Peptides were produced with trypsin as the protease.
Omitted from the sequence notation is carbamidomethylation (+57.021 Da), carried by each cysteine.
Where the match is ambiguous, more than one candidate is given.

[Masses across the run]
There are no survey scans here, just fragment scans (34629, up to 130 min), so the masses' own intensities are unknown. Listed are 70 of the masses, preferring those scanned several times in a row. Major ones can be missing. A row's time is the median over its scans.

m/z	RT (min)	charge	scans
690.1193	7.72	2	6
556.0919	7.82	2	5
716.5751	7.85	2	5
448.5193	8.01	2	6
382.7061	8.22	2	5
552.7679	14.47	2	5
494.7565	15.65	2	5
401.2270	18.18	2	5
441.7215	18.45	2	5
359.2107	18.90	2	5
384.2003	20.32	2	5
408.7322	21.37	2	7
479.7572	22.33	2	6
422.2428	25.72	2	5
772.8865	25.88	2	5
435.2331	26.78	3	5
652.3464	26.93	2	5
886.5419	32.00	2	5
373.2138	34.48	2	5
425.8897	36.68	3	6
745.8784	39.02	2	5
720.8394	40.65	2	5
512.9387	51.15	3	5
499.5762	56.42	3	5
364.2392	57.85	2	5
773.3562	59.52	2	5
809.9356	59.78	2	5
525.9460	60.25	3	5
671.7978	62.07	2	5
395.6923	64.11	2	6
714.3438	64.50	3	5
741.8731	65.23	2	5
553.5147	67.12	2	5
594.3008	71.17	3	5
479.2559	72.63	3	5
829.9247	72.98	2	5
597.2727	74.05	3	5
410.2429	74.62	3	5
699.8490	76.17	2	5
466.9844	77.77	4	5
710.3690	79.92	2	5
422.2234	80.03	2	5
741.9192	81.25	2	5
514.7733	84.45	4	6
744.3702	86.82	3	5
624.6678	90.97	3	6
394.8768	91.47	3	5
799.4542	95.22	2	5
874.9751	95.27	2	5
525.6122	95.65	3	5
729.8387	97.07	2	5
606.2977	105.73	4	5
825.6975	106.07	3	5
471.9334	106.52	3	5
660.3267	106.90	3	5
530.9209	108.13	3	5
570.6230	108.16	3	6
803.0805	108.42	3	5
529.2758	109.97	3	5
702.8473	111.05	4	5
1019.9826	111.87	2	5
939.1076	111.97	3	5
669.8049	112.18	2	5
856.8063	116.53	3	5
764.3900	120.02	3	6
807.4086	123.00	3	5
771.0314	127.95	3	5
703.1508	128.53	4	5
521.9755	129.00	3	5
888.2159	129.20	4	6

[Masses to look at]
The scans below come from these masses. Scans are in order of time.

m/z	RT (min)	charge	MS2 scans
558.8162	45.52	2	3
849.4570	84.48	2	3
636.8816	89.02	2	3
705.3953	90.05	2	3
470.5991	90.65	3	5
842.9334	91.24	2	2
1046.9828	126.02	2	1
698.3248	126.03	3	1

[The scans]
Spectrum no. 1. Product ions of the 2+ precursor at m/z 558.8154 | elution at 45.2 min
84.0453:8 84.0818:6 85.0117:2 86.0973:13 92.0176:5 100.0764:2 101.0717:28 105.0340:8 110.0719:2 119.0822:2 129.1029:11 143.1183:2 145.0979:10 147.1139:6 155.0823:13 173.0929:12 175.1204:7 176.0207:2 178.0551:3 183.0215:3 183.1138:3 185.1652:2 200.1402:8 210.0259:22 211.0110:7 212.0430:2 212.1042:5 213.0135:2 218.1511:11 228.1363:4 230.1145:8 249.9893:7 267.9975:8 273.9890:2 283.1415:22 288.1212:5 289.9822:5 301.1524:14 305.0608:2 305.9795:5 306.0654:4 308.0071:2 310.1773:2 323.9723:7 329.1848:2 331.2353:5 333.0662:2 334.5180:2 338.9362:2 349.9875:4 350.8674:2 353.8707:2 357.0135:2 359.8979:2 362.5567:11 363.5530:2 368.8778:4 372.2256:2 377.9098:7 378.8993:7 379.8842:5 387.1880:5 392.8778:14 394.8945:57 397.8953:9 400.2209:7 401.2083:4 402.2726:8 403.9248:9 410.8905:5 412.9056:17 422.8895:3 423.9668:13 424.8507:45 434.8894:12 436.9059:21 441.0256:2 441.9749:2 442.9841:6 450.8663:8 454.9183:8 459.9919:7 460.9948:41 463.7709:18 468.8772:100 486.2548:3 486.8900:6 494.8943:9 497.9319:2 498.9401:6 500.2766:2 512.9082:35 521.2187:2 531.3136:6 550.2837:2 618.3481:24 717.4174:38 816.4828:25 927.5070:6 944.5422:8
Fragment annotation: {"y1 +K": 147.1139, "y2 +A": 218.1511, "y3 +I": 331.2353, "y4 +A": 402.2726, "y5 +E": 531.3136, "y6 +S": 618.3481, "y7 +V": 717.4174, "y8 +V": 816.4828, "y9 +Q": 944.5422, "b2 +AT": 173.0929, "b3 +Q": 301.1524, "b4 +V": 400.2209, "y1-H2O": 129.1029, "y2-H2O": 200.1402, "y9-H2O++": 463.7709, "b2-H2O": 155.0823, "b3-H2O": 283.1415, "a2": 145.0979, "a4": 372.2256, "internal-SEA": 288.1212, "internal-TQV": 329.1848, "internal-VSEA": 387.1880, "immonium E-H2O": 84.0453, "immonium K-NH3": 84.0818, "immonium L/I": 86.0973, "immonium Q": 101.0717}
Peptide call: ATQVVSEAIAK (prob. 0.99)

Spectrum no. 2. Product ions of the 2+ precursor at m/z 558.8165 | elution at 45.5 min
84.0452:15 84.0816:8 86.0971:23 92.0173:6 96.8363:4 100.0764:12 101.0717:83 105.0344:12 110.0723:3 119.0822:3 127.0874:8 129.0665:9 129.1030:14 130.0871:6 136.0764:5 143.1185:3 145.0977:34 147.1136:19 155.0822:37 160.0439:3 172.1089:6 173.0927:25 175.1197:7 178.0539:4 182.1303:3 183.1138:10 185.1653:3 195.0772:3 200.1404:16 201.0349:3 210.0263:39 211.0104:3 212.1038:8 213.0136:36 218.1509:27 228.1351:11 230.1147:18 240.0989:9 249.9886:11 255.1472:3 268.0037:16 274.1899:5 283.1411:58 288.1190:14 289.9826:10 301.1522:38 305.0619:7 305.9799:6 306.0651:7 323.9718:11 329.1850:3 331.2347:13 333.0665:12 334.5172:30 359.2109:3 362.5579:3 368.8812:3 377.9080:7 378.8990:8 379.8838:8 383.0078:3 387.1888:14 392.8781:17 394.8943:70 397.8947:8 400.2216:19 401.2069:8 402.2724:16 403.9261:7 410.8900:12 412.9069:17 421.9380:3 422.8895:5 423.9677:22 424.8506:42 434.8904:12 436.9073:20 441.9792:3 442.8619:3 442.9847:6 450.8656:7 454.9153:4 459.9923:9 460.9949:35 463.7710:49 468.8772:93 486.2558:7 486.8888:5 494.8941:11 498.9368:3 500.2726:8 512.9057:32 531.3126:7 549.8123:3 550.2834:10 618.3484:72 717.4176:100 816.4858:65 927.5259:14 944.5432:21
The same precursor as scan 1 and at about the same time. The peaks in common include that scan's y2, y3, y4, y5, y6, y7, y8 and y9.
Fragment annotation: {"y1 +K": 147.1136, "y2 +A": 218.1509, "y3 +I": 331.2347, "y4 +A": 402.2724, "y5 +E": 531.3126, "y6 +S": 618.3484, "y7 +V": 717.4176, "y7++": 359.2109, "y8 +V": 816.4858, "y9 +Q": 944.5432, "b2 +AT": 173.0927, "b3 +Q": 301.1522, "b4 +V": 400.2216, "y1-H2O": 129.1030, "y1-NH3": 130.0871, "y2-H2O": 200.1404, "y9-NH3": 927.5259, "y9-H2O++": 463.7710, "b2-H2O": 155.0822, "b3-H2O": 283.1411, "a2": 145.0977, "precursor-H2O++": 549.8123, "internal-SEA": 288.1190, "internal-TQV": 329.1850, "internal-VSEA": 387.1888, "internal-SEAI": 401.2069, "immonium E-H2O": 84.0452, "immonium K-NH3": 84.0816, "immonium L/I": 86.0971, "immonium Q": 101.0717}
Peptide call: ATQVVSEAIAK (prob. 0.99)

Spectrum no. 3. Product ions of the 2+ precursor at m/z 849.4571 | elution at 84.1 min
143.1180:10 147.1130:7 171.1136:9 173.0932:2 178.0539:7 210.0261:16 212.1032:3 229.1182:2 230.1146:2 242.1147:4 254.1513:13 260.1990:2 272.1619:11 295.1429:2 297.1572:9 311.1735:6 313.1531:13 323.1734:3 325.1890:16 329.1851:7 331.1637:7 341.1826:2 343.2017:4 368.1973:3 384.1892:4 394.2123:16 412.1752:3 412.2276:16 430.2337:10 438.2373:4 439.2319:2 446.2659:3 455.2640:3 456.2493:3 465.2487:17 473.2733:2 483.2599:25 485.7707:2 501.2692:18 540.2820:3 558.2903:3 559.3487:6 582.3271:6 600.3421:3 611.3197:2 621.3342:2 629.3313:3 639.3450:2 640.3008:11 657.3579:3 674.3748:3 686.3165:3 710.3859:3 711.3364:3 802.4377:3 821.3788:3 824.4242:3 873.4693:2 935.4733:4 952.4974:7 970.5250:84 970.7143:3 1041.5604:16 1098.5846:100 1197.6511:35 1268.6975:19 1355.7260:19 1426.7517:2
Fragment annotation: {"y1 +K": 147.1130, "y2 +L": 260.1990, "y4 +DA": 446.2659, "y5 +L": 559.3487, "y6 +D": 674.3748, "y7 +Q": 802.4377, "y8 +A": 873.4693, "y9 +P": 970.5250, "y9++": 485.7707, "y10 +A": 1041.5604, "y11 +G": 1098.5846, "y12 +V": 1197.6511, "y13 +A": 1268.6975, "y14 +S": 1355.7260, "y15 +A": 1426.7517, "b2 +AV": 171.1136, "b3 +T": 272.1619, "b4 +A": 343.2017, "b5 +S": 430.2337, "b6 +A": 501.2692, "b7 +V": 600.3421, "b8 +G": 657.3579, "y9-H2O": 952.4974, "b3-H2O": 254.1513, "b4-H2O": 325.1890, "b5-H2O": 412.2276, "b6-H2O": 483.2599, "b7-H2O": 582.3271, "b8-H2O": 639.3450, "b9-H2O": 710.3859, "a2": 143.1180, "a6": 473.2733, "internal-TA": 173.0932, "internal-ASA-H2O": 212.1032, "internal-DL": 229.1182, "internal-ASA": 230.1146, "internal-PAQ": 297.1572, "internal-ASAV": 329.1851, "internal-TASA": 331.1637, "internal-APAQ": 368.1973, "internal-PAQDLD": 640.3008}
Peptide call: AVTASAVGAPAQDLDALK (prob. 0.99)

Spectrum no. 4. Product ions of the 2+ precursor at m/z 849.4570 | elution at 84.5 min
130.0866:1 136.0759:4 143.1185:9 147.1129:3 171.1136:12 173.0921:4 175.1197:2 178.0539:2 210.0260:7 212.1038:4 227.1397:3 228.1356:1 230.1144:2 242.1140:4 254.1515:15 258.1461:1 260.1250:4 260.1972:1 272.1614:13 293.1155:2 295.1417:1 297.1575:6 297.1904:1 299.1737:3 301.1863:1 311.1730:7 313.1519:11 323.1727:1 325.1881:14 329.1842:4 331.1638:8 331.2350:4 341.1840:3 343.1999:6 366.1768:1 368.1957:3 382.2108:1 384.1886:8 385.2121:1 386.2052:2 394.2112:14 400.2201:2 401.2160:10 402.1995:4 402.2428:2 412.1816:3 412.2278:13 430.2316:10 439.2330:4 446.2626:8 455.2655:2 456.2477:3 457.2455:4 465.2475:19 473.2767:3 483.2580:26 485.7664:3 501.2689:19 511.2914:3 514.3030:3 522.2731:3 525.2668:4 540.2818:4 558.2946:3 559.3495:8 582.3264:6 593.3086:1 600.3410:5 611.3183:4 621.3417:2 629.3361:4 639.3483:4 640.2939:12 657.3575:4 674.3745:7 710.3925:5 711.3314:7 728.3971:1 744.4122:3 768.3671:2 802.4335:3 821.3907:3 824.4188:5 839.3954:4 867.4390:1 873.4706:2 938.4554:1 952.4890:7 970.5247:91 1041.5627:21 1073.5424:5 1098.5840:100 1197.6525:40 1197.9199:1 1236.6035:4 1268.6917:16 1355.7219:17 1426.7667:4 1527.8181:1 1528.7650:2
Same precursor as scan 3 and at about the same time. The peaks in common include scan 3's y9, y9++, y10, y11, y12, y13, y14 and y15.
Fragment annotation: {"y1 +K": 147.1129, "y2 +L": 260.1972, "y3 +A": 331.2350, "y4 +D": 446.2626, "y5 +L": 559.3495, "y6 +D": 674.3745, "y7 +Q": 802.4335, "y8 +A": 873.4706, "y9 +P": 970.5247, "y9++": 485.7664, "y10 +A": 1041.5627, "y11 +G": 1098.5840, "y12 +V": 1197.6525, "y13 +A": 1268.6917, "y14 +S": 1355.7219, "y15 +A": 1426.7667, "y16 +T": 1527.8181, "b2 +AV": 171.1136, "b3 +T": 272.1614, "b4 +A": 343.1999, "b5 +S": 430.2316, "b6 +A": 501.2689, "b7 +V": 600.3410, "b8 +G": 657.3575, "b9 +A": 728.3971, "y1-NH3": 130.0866, "b3-H2O": 254.1515, "b4-H2O": 325.1881, "b6-H2O": 483.2580, "b7-H2O": 582.3264, "b8-H2O": 639.3483, "b9-H2O": 710.3925, "a2": 143.1185, "a6": 473.2767, "internal-TA": 173.0921, "internal-ASA-H2O": 212.1038, "internal-AVG": 228.1356, "internal-ASA": 230.1144, "internal-TAS-H2O": 242.1140, "internal-SAV": 258.1461, "internal-TAS": 260.1250, "internal-PAQ": 297.1575, "internal-AVGA": 299.1737, "internal-ASAV": 329.1842, "internal-TASA": 331.1638, "internal-APAQ": 368.1957, "internal-PAQD": 412.1816, "internal-PAQDL": 525.2668, "internal-PAQDLD": 640.2939}
Peptide call: AVTASAVGAPAQDLDALK (prob. 0.99)
Further peaks fit a co-eluting peptide: AVYEYSNQMVIPER, charge 2, m/z 849.91; its peaks: y1 175.1197, y3 401.2160, y4 514.3030, y6 744.4122, y9 1073.5424, y10 1236.6035

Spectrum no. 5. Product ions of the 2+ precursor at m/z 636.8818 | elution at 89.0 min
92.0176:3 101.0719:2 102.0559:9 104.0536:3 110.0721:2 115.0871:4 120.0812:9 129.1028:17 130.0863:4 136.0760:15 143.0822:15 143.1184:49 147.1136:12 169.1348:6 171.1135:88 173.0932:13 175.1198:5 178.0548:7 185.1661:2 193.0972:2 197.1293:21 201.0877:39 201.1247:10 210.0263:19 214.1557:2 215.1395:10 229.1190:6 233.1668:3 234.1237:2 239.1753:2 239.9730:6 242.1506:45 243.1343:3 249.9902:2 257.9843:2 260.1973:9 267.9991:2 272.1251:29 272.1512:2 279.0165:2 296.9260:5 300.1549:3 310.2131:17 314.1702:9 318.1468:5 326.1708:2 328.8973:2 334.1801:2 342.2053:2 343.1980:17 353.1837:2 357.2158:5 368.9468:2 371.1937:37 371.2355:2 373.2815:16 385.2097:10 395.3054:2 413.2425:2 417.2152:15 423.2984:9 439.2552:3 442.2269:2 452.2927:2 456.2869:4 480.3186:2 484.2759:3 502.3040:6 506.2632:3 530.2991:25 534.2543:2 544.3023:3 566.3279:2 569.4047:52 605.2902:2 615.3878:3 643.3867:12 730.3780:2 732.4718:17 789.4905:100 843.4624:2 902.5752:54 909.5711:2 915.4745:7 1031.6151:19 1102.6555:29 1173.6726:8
Fragment annotation: {"y1 +K": 147.1136, "y2 +I": 260.1973, "y3 +I": 373.2815, "y5 +PV": 569.4047, "y6 +Y": 732.4718, "y7 +G": 789.4905, "y8 +I": 902.5752, "y9 +E": 1031.6151, "y10 +A": 1102.6555, "b2 +VA": 171.1135, "b3 +A": 242.1506, "b4 +E": 371.1937, "b5 +I": 484.2759, "y1-H2O": 129.1028, "y1-NH3": 130.0863, "b4-H2O": 353.1837, "a2": 143.1184, "a3": 214.1557, "a4": 343.1980, "a5": 456.2869, "internal-AA-CO": 115.0871, "internal-AA": 143.0822, "internal-PV-CO": 169.1348, "internal-AE-CO": 173.0932, "internal-PV": 197.1293, "internal-AE": 201.0877, "internal-EI-CO": 215.1395, "internal-EI": 243.1343, "internal-AAE": 272.1251, "internal-EIG": 300.1549, "internal-PVI": 310.2131, "internal-AEI": 314.1702, "internal-GYP": 318.1468, "internal-IGY": 334.1801, "internal-AAEI": 385.2097, "internal-GYPV": 417.2152, "internal-PVII": 423.2984, "immonium E": 102.0559, "immonium Y": 136.0760}
Peptide call: VAAEIGYPVIIK (prob. 0.99)

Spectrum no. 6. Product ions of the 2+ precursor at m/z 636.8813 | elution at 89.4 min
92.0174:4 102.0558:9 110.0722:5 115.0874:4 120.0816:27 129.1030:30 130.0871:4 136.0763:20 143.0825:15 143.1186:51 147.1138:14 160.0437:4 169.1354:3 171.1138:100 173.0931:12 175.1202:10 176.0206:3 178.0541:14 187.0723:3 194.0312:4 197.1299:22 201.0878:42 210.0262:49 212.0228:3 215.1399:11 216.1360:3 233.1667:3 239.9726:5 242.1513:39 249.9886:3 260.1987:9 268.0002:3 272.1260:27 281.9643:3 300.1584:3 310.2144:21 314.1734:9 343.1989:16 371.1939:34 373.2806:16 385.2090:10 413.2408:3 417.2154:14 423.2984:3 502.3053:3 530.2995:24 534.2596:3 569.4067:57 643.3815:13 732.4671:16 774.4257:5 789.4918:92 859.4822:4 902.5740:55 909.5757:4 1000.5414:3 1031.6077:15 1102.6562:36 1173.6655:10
Same precursor as scan 5 and at about the same time. Recurring here: that scan's y2, y3, y5, y6, y7, y8, y9 and y10.
Fragment annotation: {"y1 +K": 147.1138, "y2 +I": 260.1987, "y3 +I": 373.2806, "y5 +PV": 569.4067, "y6 +Y": 732.4671, "y7 +G": 789.4918, "y8 +I": 902.5740, "y9 +E": 1031.6077, "y10 +A": 1102.6562, "b2 +VA": 171.1138, "b3 +A": 242.1513, "b4 +E": 371.1939, "y1-H2O": 129.1030, "y1-NH3": 130.0871, "a2": 143.1186, "a4": 343.1989, "internal-AA-CO": 115.0874, "internal-AA": 143.0825, "internal-PV-CO": 169.1354, "internal-AE-CO": 173.0931, "internal-PV": 197.1299, "internal-AE": 201.0878, "internal-AAE": 272.1260, "internal-EIG": 300.1584, "internal-PVI": 310.2144, "internal-AEI": 314.1734, "internal-AAEI": 385.2090, "internal-GYPV": 417.2154, "internal-PVII": 423.2984, "immonium E": 102.0558, "immonium Y": 136.0763}
Peptide call: VAAEIGYPVIIK (prob. 0.99)

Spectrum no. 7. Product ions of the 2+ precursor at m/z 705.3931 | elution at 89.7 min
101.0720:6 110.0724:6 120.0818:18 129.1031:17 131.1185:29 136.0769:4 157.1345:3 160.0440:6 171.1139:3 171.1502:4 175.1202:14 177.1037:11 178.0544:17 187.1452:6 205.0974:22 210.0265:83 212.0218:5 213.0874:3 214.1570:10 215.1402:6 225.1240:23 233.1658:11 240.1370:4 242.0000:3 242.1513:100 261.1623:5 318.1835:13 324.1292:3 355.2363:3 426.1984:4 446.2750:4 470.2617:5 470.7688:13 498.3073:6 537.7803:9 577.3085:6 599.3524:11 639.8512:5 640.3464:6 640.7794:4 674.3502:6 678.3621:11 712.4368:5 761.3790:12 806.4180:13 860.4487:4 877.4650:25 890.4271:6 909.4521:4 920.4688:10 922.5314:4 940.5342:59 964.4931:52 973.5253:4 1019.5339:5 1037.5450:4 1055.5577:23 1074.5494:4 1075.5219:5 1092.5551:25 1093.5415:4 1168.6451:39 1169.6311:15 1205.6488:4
Fragment annotation: {"y4": 498.3073, "y5 +T": 599.3524, "y6 +I": 712.4368, "y8 +PM": 940.5342, "y8++": 470.7688, "y9 +D": 1055.5577, "y10 +I": 1168.6451, "b2 +IQ": 242.1513, "b3 +I": 355.2363, "b4 +D": 470.2617, "y1-H2O": 129.1031, "y8-H2O": 922.5314, "y9-H2O": 1037.5450, "y11-H2O++": 639.8512, "y11-NH3++": 640.3464, "b2-NH3": 225.1240, "a2": 214.1570, "immonium Q": 101.0720, "immonium H": 110.0724}
Peptide call: IQIDPMITHTLK (prob. 0.99)

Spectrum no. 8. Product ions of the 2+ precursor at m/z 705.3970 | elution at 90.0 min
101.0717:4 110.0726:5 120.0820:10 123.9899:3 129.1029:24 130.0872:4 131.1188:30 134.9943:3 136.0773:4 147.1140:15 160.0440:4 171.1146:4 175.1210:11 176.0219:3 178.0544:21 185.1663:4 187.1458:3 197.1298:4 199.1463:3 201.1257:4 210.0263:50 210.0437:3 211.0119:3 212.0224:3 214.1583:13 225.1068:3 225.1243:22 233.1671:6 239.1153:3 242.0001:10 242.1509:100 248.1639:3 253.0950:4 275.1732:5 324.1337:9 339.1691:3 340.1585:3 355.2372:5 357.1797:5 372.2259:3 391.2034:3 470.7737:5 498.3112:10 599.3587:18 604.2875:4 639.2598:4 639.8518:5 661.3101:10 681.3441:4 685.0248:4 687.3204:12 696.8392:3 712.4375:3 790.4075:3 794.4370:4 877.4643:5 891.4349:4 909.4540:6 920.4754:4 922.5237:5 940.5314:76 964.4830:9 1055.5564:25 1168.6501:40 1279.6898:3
Same precursor as scan 7 and at about the same time. Recurring here: scan 7's b3, y4, y5, y6, y8, y8++, y9 and y10.
Fragment annotation: {"y1 +K": 147.1140, "y4 +HTL": 498.3112, "y5 +T": 599.3587, "y6 +I": 712.4375, "y8 +PM": 940.5314, "y8++": 470.7737, "y9 +D": 1055.5564, "y10 +I": 1168.6501, "b2 +IQ": 242.1509, "b3 +I": 355.2372, "y1-H2O": 129.1029, "y1-NH3": 130.0872, "y8-H2O": 922.5237, "y11-NH3": 1279.6898, "y11-H2O++": 639.8518, "b2-NH3": 225.1243, "b6-NH3": 681.3441, "a2": 214.1583, "internal-TH": 239.1153, "internal-QID": 357.1797, "immonium Q": 101.0717, "immonium H": 110.0726}
Peptide call: IQIDPMITHTLK (prob. 0.99)

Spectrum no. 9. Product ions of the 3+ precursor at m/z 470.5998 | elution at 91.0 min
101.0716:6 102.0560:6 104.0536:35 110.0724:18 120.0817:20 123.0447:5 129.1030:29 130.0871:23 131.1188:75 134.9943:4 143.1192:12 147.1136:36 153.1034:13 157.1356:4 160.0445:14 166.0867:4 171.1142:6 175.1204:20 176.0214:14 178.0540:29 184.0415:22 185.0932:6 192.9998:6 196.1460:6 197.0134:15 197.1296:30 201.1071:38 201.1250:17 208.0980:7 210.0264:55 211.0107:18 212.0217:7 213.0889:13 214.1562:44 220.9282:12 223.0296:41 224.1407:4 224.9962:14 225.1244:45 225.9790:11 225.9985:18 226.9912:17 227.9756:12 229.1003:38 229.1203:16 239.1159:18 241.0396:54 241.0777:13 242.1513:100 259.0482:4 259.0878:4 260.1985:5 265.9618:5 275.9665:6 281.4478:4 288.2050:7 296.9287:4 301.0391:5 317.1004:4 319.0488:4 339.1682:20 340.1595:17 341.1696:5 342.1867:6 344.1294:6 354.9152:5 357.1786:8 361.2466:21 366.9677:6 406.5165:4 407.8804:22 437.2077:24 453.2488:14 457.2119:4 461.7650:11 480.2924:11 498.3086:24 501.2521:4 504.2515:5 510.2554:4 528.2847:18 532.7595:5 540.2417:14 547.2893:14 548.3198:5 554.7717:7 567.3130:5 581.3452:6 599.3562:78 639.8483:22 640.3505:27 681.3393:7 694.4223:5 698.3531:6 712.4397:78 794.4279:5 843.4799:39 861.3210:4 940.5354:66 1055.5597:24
The same neutral mass as scan 8, at another charge. Shared peaks include scan 8's b2, y1, y4, y5, y6, y8 and y9.
Fragment annotation: {"y1 +K": 147.1136, "y2 +L": 260.1985, "y3 +T": 361.2466, "y4 +H": 498.3086, "y5 +T": 599.3562, "y6 +I": 712.4397, "y7 +M": 843.4799, "y8 +P": 940.5354, "y9 +D": 1055.5597, "y9++": 528.2847, "b2 +IQ": 242.1513, "b5 +IDP": 567.3130, "b6 +M": 698.3531, "y1-H2O": 129.1030, "y1-NH3": 130.0871, "y4-H2O": 480.2924, "y5-H2O": 581.3452, "y6-H2O": 694.4223, "y8-H2O++": 461.7650, "y11-H2O++": 639.8483, "b2-H2O": 224.1407, "b2-NH3": 225.1244, "a2": 214.1562, "internal-DP-CO": 185.0932, "internal-PM-CO": 201.1071, "internal-ID-CO": 201.1250, "internal-DP": 213.0889, "internal-PM": 229.1003, "internal-ID": 229.1203, "internal-TH": 239.1159, "internal-PMI": 342.1867, "internal-DPM": 344.1294, "internal-QID": 357.1786, "internal-ITHT": 453.2488, "internal-IDPM": 457.2119, "internal-PMITHT": 681.3393, "immonium Q": 101.0716, "immonium M": 104.0536, "immonium H": 110.0724, "y11-H2O++ isotope": 640.3505}
Peptide call: IQIDPMITHTLK (prob. 0.99)

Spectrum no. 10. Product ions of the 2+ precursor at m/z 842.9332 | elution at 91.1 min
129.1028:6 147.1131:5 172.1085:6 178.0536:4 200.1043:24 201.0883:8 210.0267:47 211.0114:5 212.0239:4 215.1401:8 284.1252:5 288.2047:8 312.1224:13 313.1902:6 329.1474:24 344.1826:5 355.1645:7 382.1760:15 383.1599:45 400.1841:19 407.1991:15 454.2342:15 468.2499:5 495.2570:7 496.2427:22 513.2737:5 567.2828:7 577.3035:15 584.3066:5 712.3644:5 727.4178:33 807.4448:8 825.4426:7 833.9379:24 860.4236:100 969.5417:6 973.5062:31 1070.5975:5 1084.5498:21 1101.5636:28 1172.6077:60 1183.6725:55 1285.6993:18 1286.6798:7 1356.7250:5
Fragment annotation: {"y1 +K": 147.1131, "y3 +ME": 407.1991, "y5 +AV": 577.3035, "y8 +PAD": 860.4236, "y9 +L": 973.5062, "y10 +Q": 1101.5636, "y11 +A": 1172.6077, "y12 +L": 1285.6993, "y13 +A": 1356.7250, "b2 +QA": 200.1043, "b3 +E": 329.1474, "b4 +A": 400.1841, "b5 +L": 513.2737, "b6 +A": 584.3066, "b7 +Q": 712.3644, "b8 +L": 825.4426, "y1-H2O": 129.1028, "y10-NH3": 1084.5498, "b3-NH3": 312.1224, "b4-H2O": 382.1760, "b4-NH3": 383.1599, "b5-H2O": 495.2570, "b5-NH3": 496.2427, "b6-NH3": 567.2828, "b8-H2O": 807.4448, "a2": 172.1085, "precursor-H2O++": 833.9379, "internal-AE": 201.0883, "internal-PAD": 284.1252, "internal-LAQ": 313.1902, "internal-PADA": 355.1645, "internal-PADAV": 454.2342}
Peptide call: QAEALAQLPADAVMEK (prob. 0.99)

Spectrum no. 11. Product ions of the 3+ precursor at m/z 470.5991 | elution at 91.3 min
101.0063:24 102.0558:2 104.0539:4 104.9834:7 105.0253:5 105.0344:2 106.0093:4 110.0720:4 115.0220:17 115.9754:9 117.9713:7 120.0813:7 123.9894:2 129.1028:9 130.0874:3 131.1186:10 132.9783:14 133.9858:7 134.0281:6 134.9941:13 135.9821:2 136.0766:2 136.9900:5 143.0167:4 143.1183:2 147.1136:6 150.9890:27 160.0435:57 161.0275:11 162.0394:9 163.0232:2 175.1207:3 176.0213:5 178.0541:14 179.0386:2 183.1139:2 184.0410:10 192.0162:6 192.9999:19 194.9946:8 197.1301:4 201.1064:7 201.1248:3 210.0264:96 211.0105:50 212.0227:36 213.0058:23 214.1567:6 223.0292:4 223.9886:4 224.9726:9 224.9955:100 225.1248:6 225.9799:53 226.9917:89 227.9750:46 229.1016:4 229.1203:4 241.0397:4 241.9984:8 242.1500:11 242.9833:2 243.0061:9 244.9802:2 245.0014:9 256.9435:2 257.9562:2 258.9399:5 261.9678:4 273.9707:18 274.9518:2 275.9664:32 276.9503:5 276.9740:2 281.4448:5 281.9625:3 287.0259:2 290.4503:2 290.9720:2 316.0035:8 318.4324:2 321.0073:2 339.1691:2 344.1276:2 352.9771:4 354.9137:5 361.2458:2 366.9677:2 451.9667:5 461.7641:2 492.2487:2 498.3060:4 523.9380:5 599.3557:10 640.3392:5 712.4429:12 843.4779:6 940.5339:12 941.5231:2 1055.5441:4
The same precursor as scan 9 and at about the same time. Shared peaks include scan 9's y1, y3, y4, y5, y6, y7, y8 and y9.
Fragment annotation: {"y1 +K": 147.1136, "y3 +TL": 361.2458, "y4 +H": 498.3060, "y5 +T": 599.3557, "y6 +I": 712.4429, "y7 +M": 843.4779, "y8 +P": 940.5339, "y9 +D": 1055.5441, "b2 +IQ": 242.1500, "y1-H2O": 129.1028, "y1-NH3": 130.0874, "y8-H2O++": 461.7641, "y11-NH3++": 640.3392, "b2-NH3": 225.1248, "a2": 214.1567, "immonium M": 104.0539, "immonium H": 110.0720}
Peptide call: IQIDPMITHTLK (prob. 0.90)

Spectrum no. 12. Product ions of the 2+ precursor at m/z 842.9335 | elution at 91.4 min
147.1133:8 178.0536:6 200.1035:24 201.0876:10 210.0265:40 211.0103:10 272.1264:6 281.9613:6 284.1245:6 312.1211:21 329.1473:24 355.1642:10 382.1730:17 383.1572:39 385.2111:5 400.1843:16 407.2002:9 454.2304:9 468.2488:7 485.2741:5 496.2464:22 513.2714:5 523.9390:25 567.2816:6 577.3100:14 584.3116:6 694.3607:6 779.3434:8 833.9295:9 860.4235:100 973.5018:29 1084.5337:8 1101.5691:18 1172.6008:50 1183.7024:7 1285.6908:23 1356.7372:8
Same precursor as scan 10 and at about the same time. Recurring here: scan 10's y3, y5, y8, y9, y10, y11, y12 and y13.
Fragment annotation: {"y1 +K": 147.1133, "y3 +ME": 407.2002, "y5 +AV": 577.3100, "y8 +PAD": 860.4235, "y9 +L": 973.5018, "y10 +Q": 1101.5691, "y11 +A": 1172.6008, "y12 +L": 1285.6908, "y13 +A": 1356.7372, "b2 +QA": 200.1035, "b3 +E": 329.1473, "b4 +A": 400.1843, "b5 +L": 513.2714, "b6 +A": 584.3116, "y10-NH3": 1084.5337, "b3-NH3": 312.1211, "b4-H2O": 382.1730, "b4-NH3": 383.1572, "b5-NH3": 496.2464, "b6-NH3": 567.2816, "b7-H2O": 694.3607, "a5": 485.2741, "precursor-H2O++": 833.9295, "internal-AE": 201.0876, "internal-AEA": 272.1264, "internal-PAD": 284.1245, "internal-PADA": 355.1642, "internal-AEAL": 385.2111, "internal-PADAV": 454.2304}
Peptide call: QAEALAQLPADAVMEK (prob. 0.99)

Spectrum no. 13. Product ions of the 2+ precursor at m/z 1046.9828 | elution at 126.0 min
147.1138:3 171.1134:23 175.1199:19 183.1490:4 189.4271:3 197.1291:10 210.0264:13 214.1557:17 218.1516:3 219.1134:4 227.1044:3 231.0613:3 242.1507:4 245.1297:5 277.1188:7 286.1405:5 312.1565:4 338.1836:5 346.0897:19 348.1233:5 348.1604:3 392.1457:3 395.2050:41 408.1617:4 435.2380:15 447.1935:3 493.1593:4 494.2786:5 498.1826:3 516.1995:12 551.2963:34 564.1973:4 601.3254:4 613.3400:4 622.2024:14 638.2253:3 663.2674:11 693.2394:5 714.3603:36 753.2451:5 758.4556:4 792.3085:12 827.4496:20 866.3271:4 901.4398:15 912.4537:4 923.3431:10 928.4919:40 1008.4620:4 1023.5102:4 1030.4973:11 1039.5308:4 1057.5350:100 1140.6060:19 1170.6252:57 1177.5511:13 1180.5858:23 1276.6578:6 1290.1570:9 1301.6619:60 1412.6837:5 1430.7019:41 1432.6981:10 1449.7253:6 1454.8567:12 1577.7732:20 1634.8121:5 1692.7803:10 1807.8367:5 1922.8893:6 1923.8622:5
Fragment annotation: {"y1 +R": 175.1199, "y2 +Y": 338.1836, "y3 +G": 395.2050, "y4 +V": 494.2786, "y5 +G": 551.2963, "y6 +Y": 714.3603, "y7 +L": 827.4496, "y8 +T": 928.4919, "y9 +E": 1057.5350, "y10 +I": 1170.6252, "y11 +M": 1301.6619, "y12 +E": 1430.7019, "y13 +F": 1577.7732, "y15 +DD": 1807.8367, "b2 +AV": 171.1134, "b3 +D": 286.1405, "b5 +DD": 516.1995, "b6 +F": 663.2674, "b7 +E": 792.3085, "b8 +M": 923.3431, "y9-H2O": 1039.5308, "y12-H2O": 1412.6837, "b5-H2O": 498.1826, "internal-DD": 231.0613, "internal-FE": 277.1188, "internal-DDD": 346.0897, "internal-DFE": 392.1457, "internal-FEM": 408.1617, "internal-DDDF": 493.1593}
Peptide call: AVDDDFEMIETLYGVGYR (prob. 0.99)

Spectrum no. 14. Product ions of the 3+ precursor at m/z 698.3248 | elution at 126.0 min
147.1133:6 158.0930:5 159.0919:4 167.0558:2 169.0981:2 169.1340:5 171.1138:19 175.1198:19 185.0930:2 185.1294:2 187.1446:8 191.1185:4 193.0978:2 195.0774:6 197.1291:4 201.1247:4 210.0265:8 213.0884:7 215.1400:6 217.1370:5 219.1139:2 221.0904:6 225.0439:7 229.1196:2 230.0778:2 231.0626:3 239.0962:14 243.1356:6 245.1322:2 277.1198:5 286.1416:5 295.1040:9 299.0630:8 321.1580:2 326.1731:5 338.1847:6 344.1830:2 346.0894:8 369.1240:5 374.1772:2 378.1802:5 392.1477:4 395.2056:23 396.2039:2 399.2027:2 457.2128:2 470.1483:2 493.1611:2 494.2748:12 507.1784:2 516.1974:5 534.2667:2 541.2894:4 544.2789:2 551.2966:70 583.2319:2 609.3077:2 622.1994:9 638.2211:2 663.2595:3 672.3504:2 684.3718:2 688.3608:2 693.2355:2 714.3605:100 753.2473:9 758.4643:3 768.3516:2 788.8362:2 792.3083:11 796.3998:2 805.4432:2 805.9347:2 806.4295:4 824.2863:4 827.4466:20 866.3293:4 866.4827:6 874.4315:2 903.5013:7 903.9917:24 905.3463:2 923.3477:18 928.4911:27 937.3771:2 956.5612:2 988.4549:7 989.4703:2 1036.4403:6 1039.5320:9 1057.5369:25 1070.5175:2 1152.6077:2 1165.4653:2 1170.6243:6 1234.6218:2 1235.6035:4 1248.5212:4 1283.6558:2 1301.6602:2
The same neutral mass as scan 13, at another charge and at about the same time. Recurring here: scan 13's y4, y5, y6, y7, y8, y9, y10 and y11.
Fragment annotation: {"y1 +R": 175.1198, "y2 +Y": 338.1847, "y3 +G": 395.2056, "y4 +V": 494.2748, "y5 +G": 551.2966, "y6 +Y": 714.3605, "y7 +L": 827.4466, "y8 +T": 928.4911, "y9 +E": 1057.5369, "y10 +I": 1170.6243, "y11 +M": 1301.6602, "b2 +AV": 171.1138, "b3 +D": 286.1416, "b5 +DD": 516.1974, "b6 +F": 663.2595, "b7 +E": 792.3083, "b8 +M": 923.3477, "b9 +I": 1036.4403, "y1-NH3": 158.0930, "y2-NH3": 321.1580, "y3-NH3": 378.1802, "y5-NH3": 534.2667, "y9-H2O": 1039.5320, "y10-H2O": 1152.6077, "y11-H2O": 1283.6558, "b8-H2O": 905.3463, "b11-H2O": 1248.5212, "internal-TL-CO": 187.1446, "internal-TL-H2O": 197.1291, "internal-TL": 215.1400, "internal-MI-CO": 217.1370, "internal-DD": 231.0626, "internal-IE": 243.1356, "internal-MI": 245.1322, "internal-FE": 277.1198, "internal-IET-H2O": 326.1731, "internal-IET": 344.1830, "internal-DDD": 346.0894, "internal-EMI": 374.1772, "internal-DFE": 392.1477, "internal-DDDF": 493.1611, "internal-DDFE": 507.1784}
Peptide call: AVDDDFEMIETLYGVGYR (prob. 0.99)

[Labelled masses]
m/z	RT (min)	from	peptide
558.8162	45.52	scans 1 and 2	ATQVVSEAIAK
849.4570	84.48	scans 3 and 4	AVTASAVGAPAQDLDALK
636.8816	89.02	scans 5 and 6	VAAEIGYPVIIK
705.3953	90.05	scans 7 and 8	IQIDPMITHTLK
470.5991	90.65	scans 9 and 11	IQIDPMITHTLK
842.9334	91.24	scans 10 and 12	QAEALAQLPADAVMEK
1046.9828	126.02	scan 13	AVDDDFEMIETLYGVGYR
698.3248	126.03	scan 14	AVDDDFEMIETLYGVGYR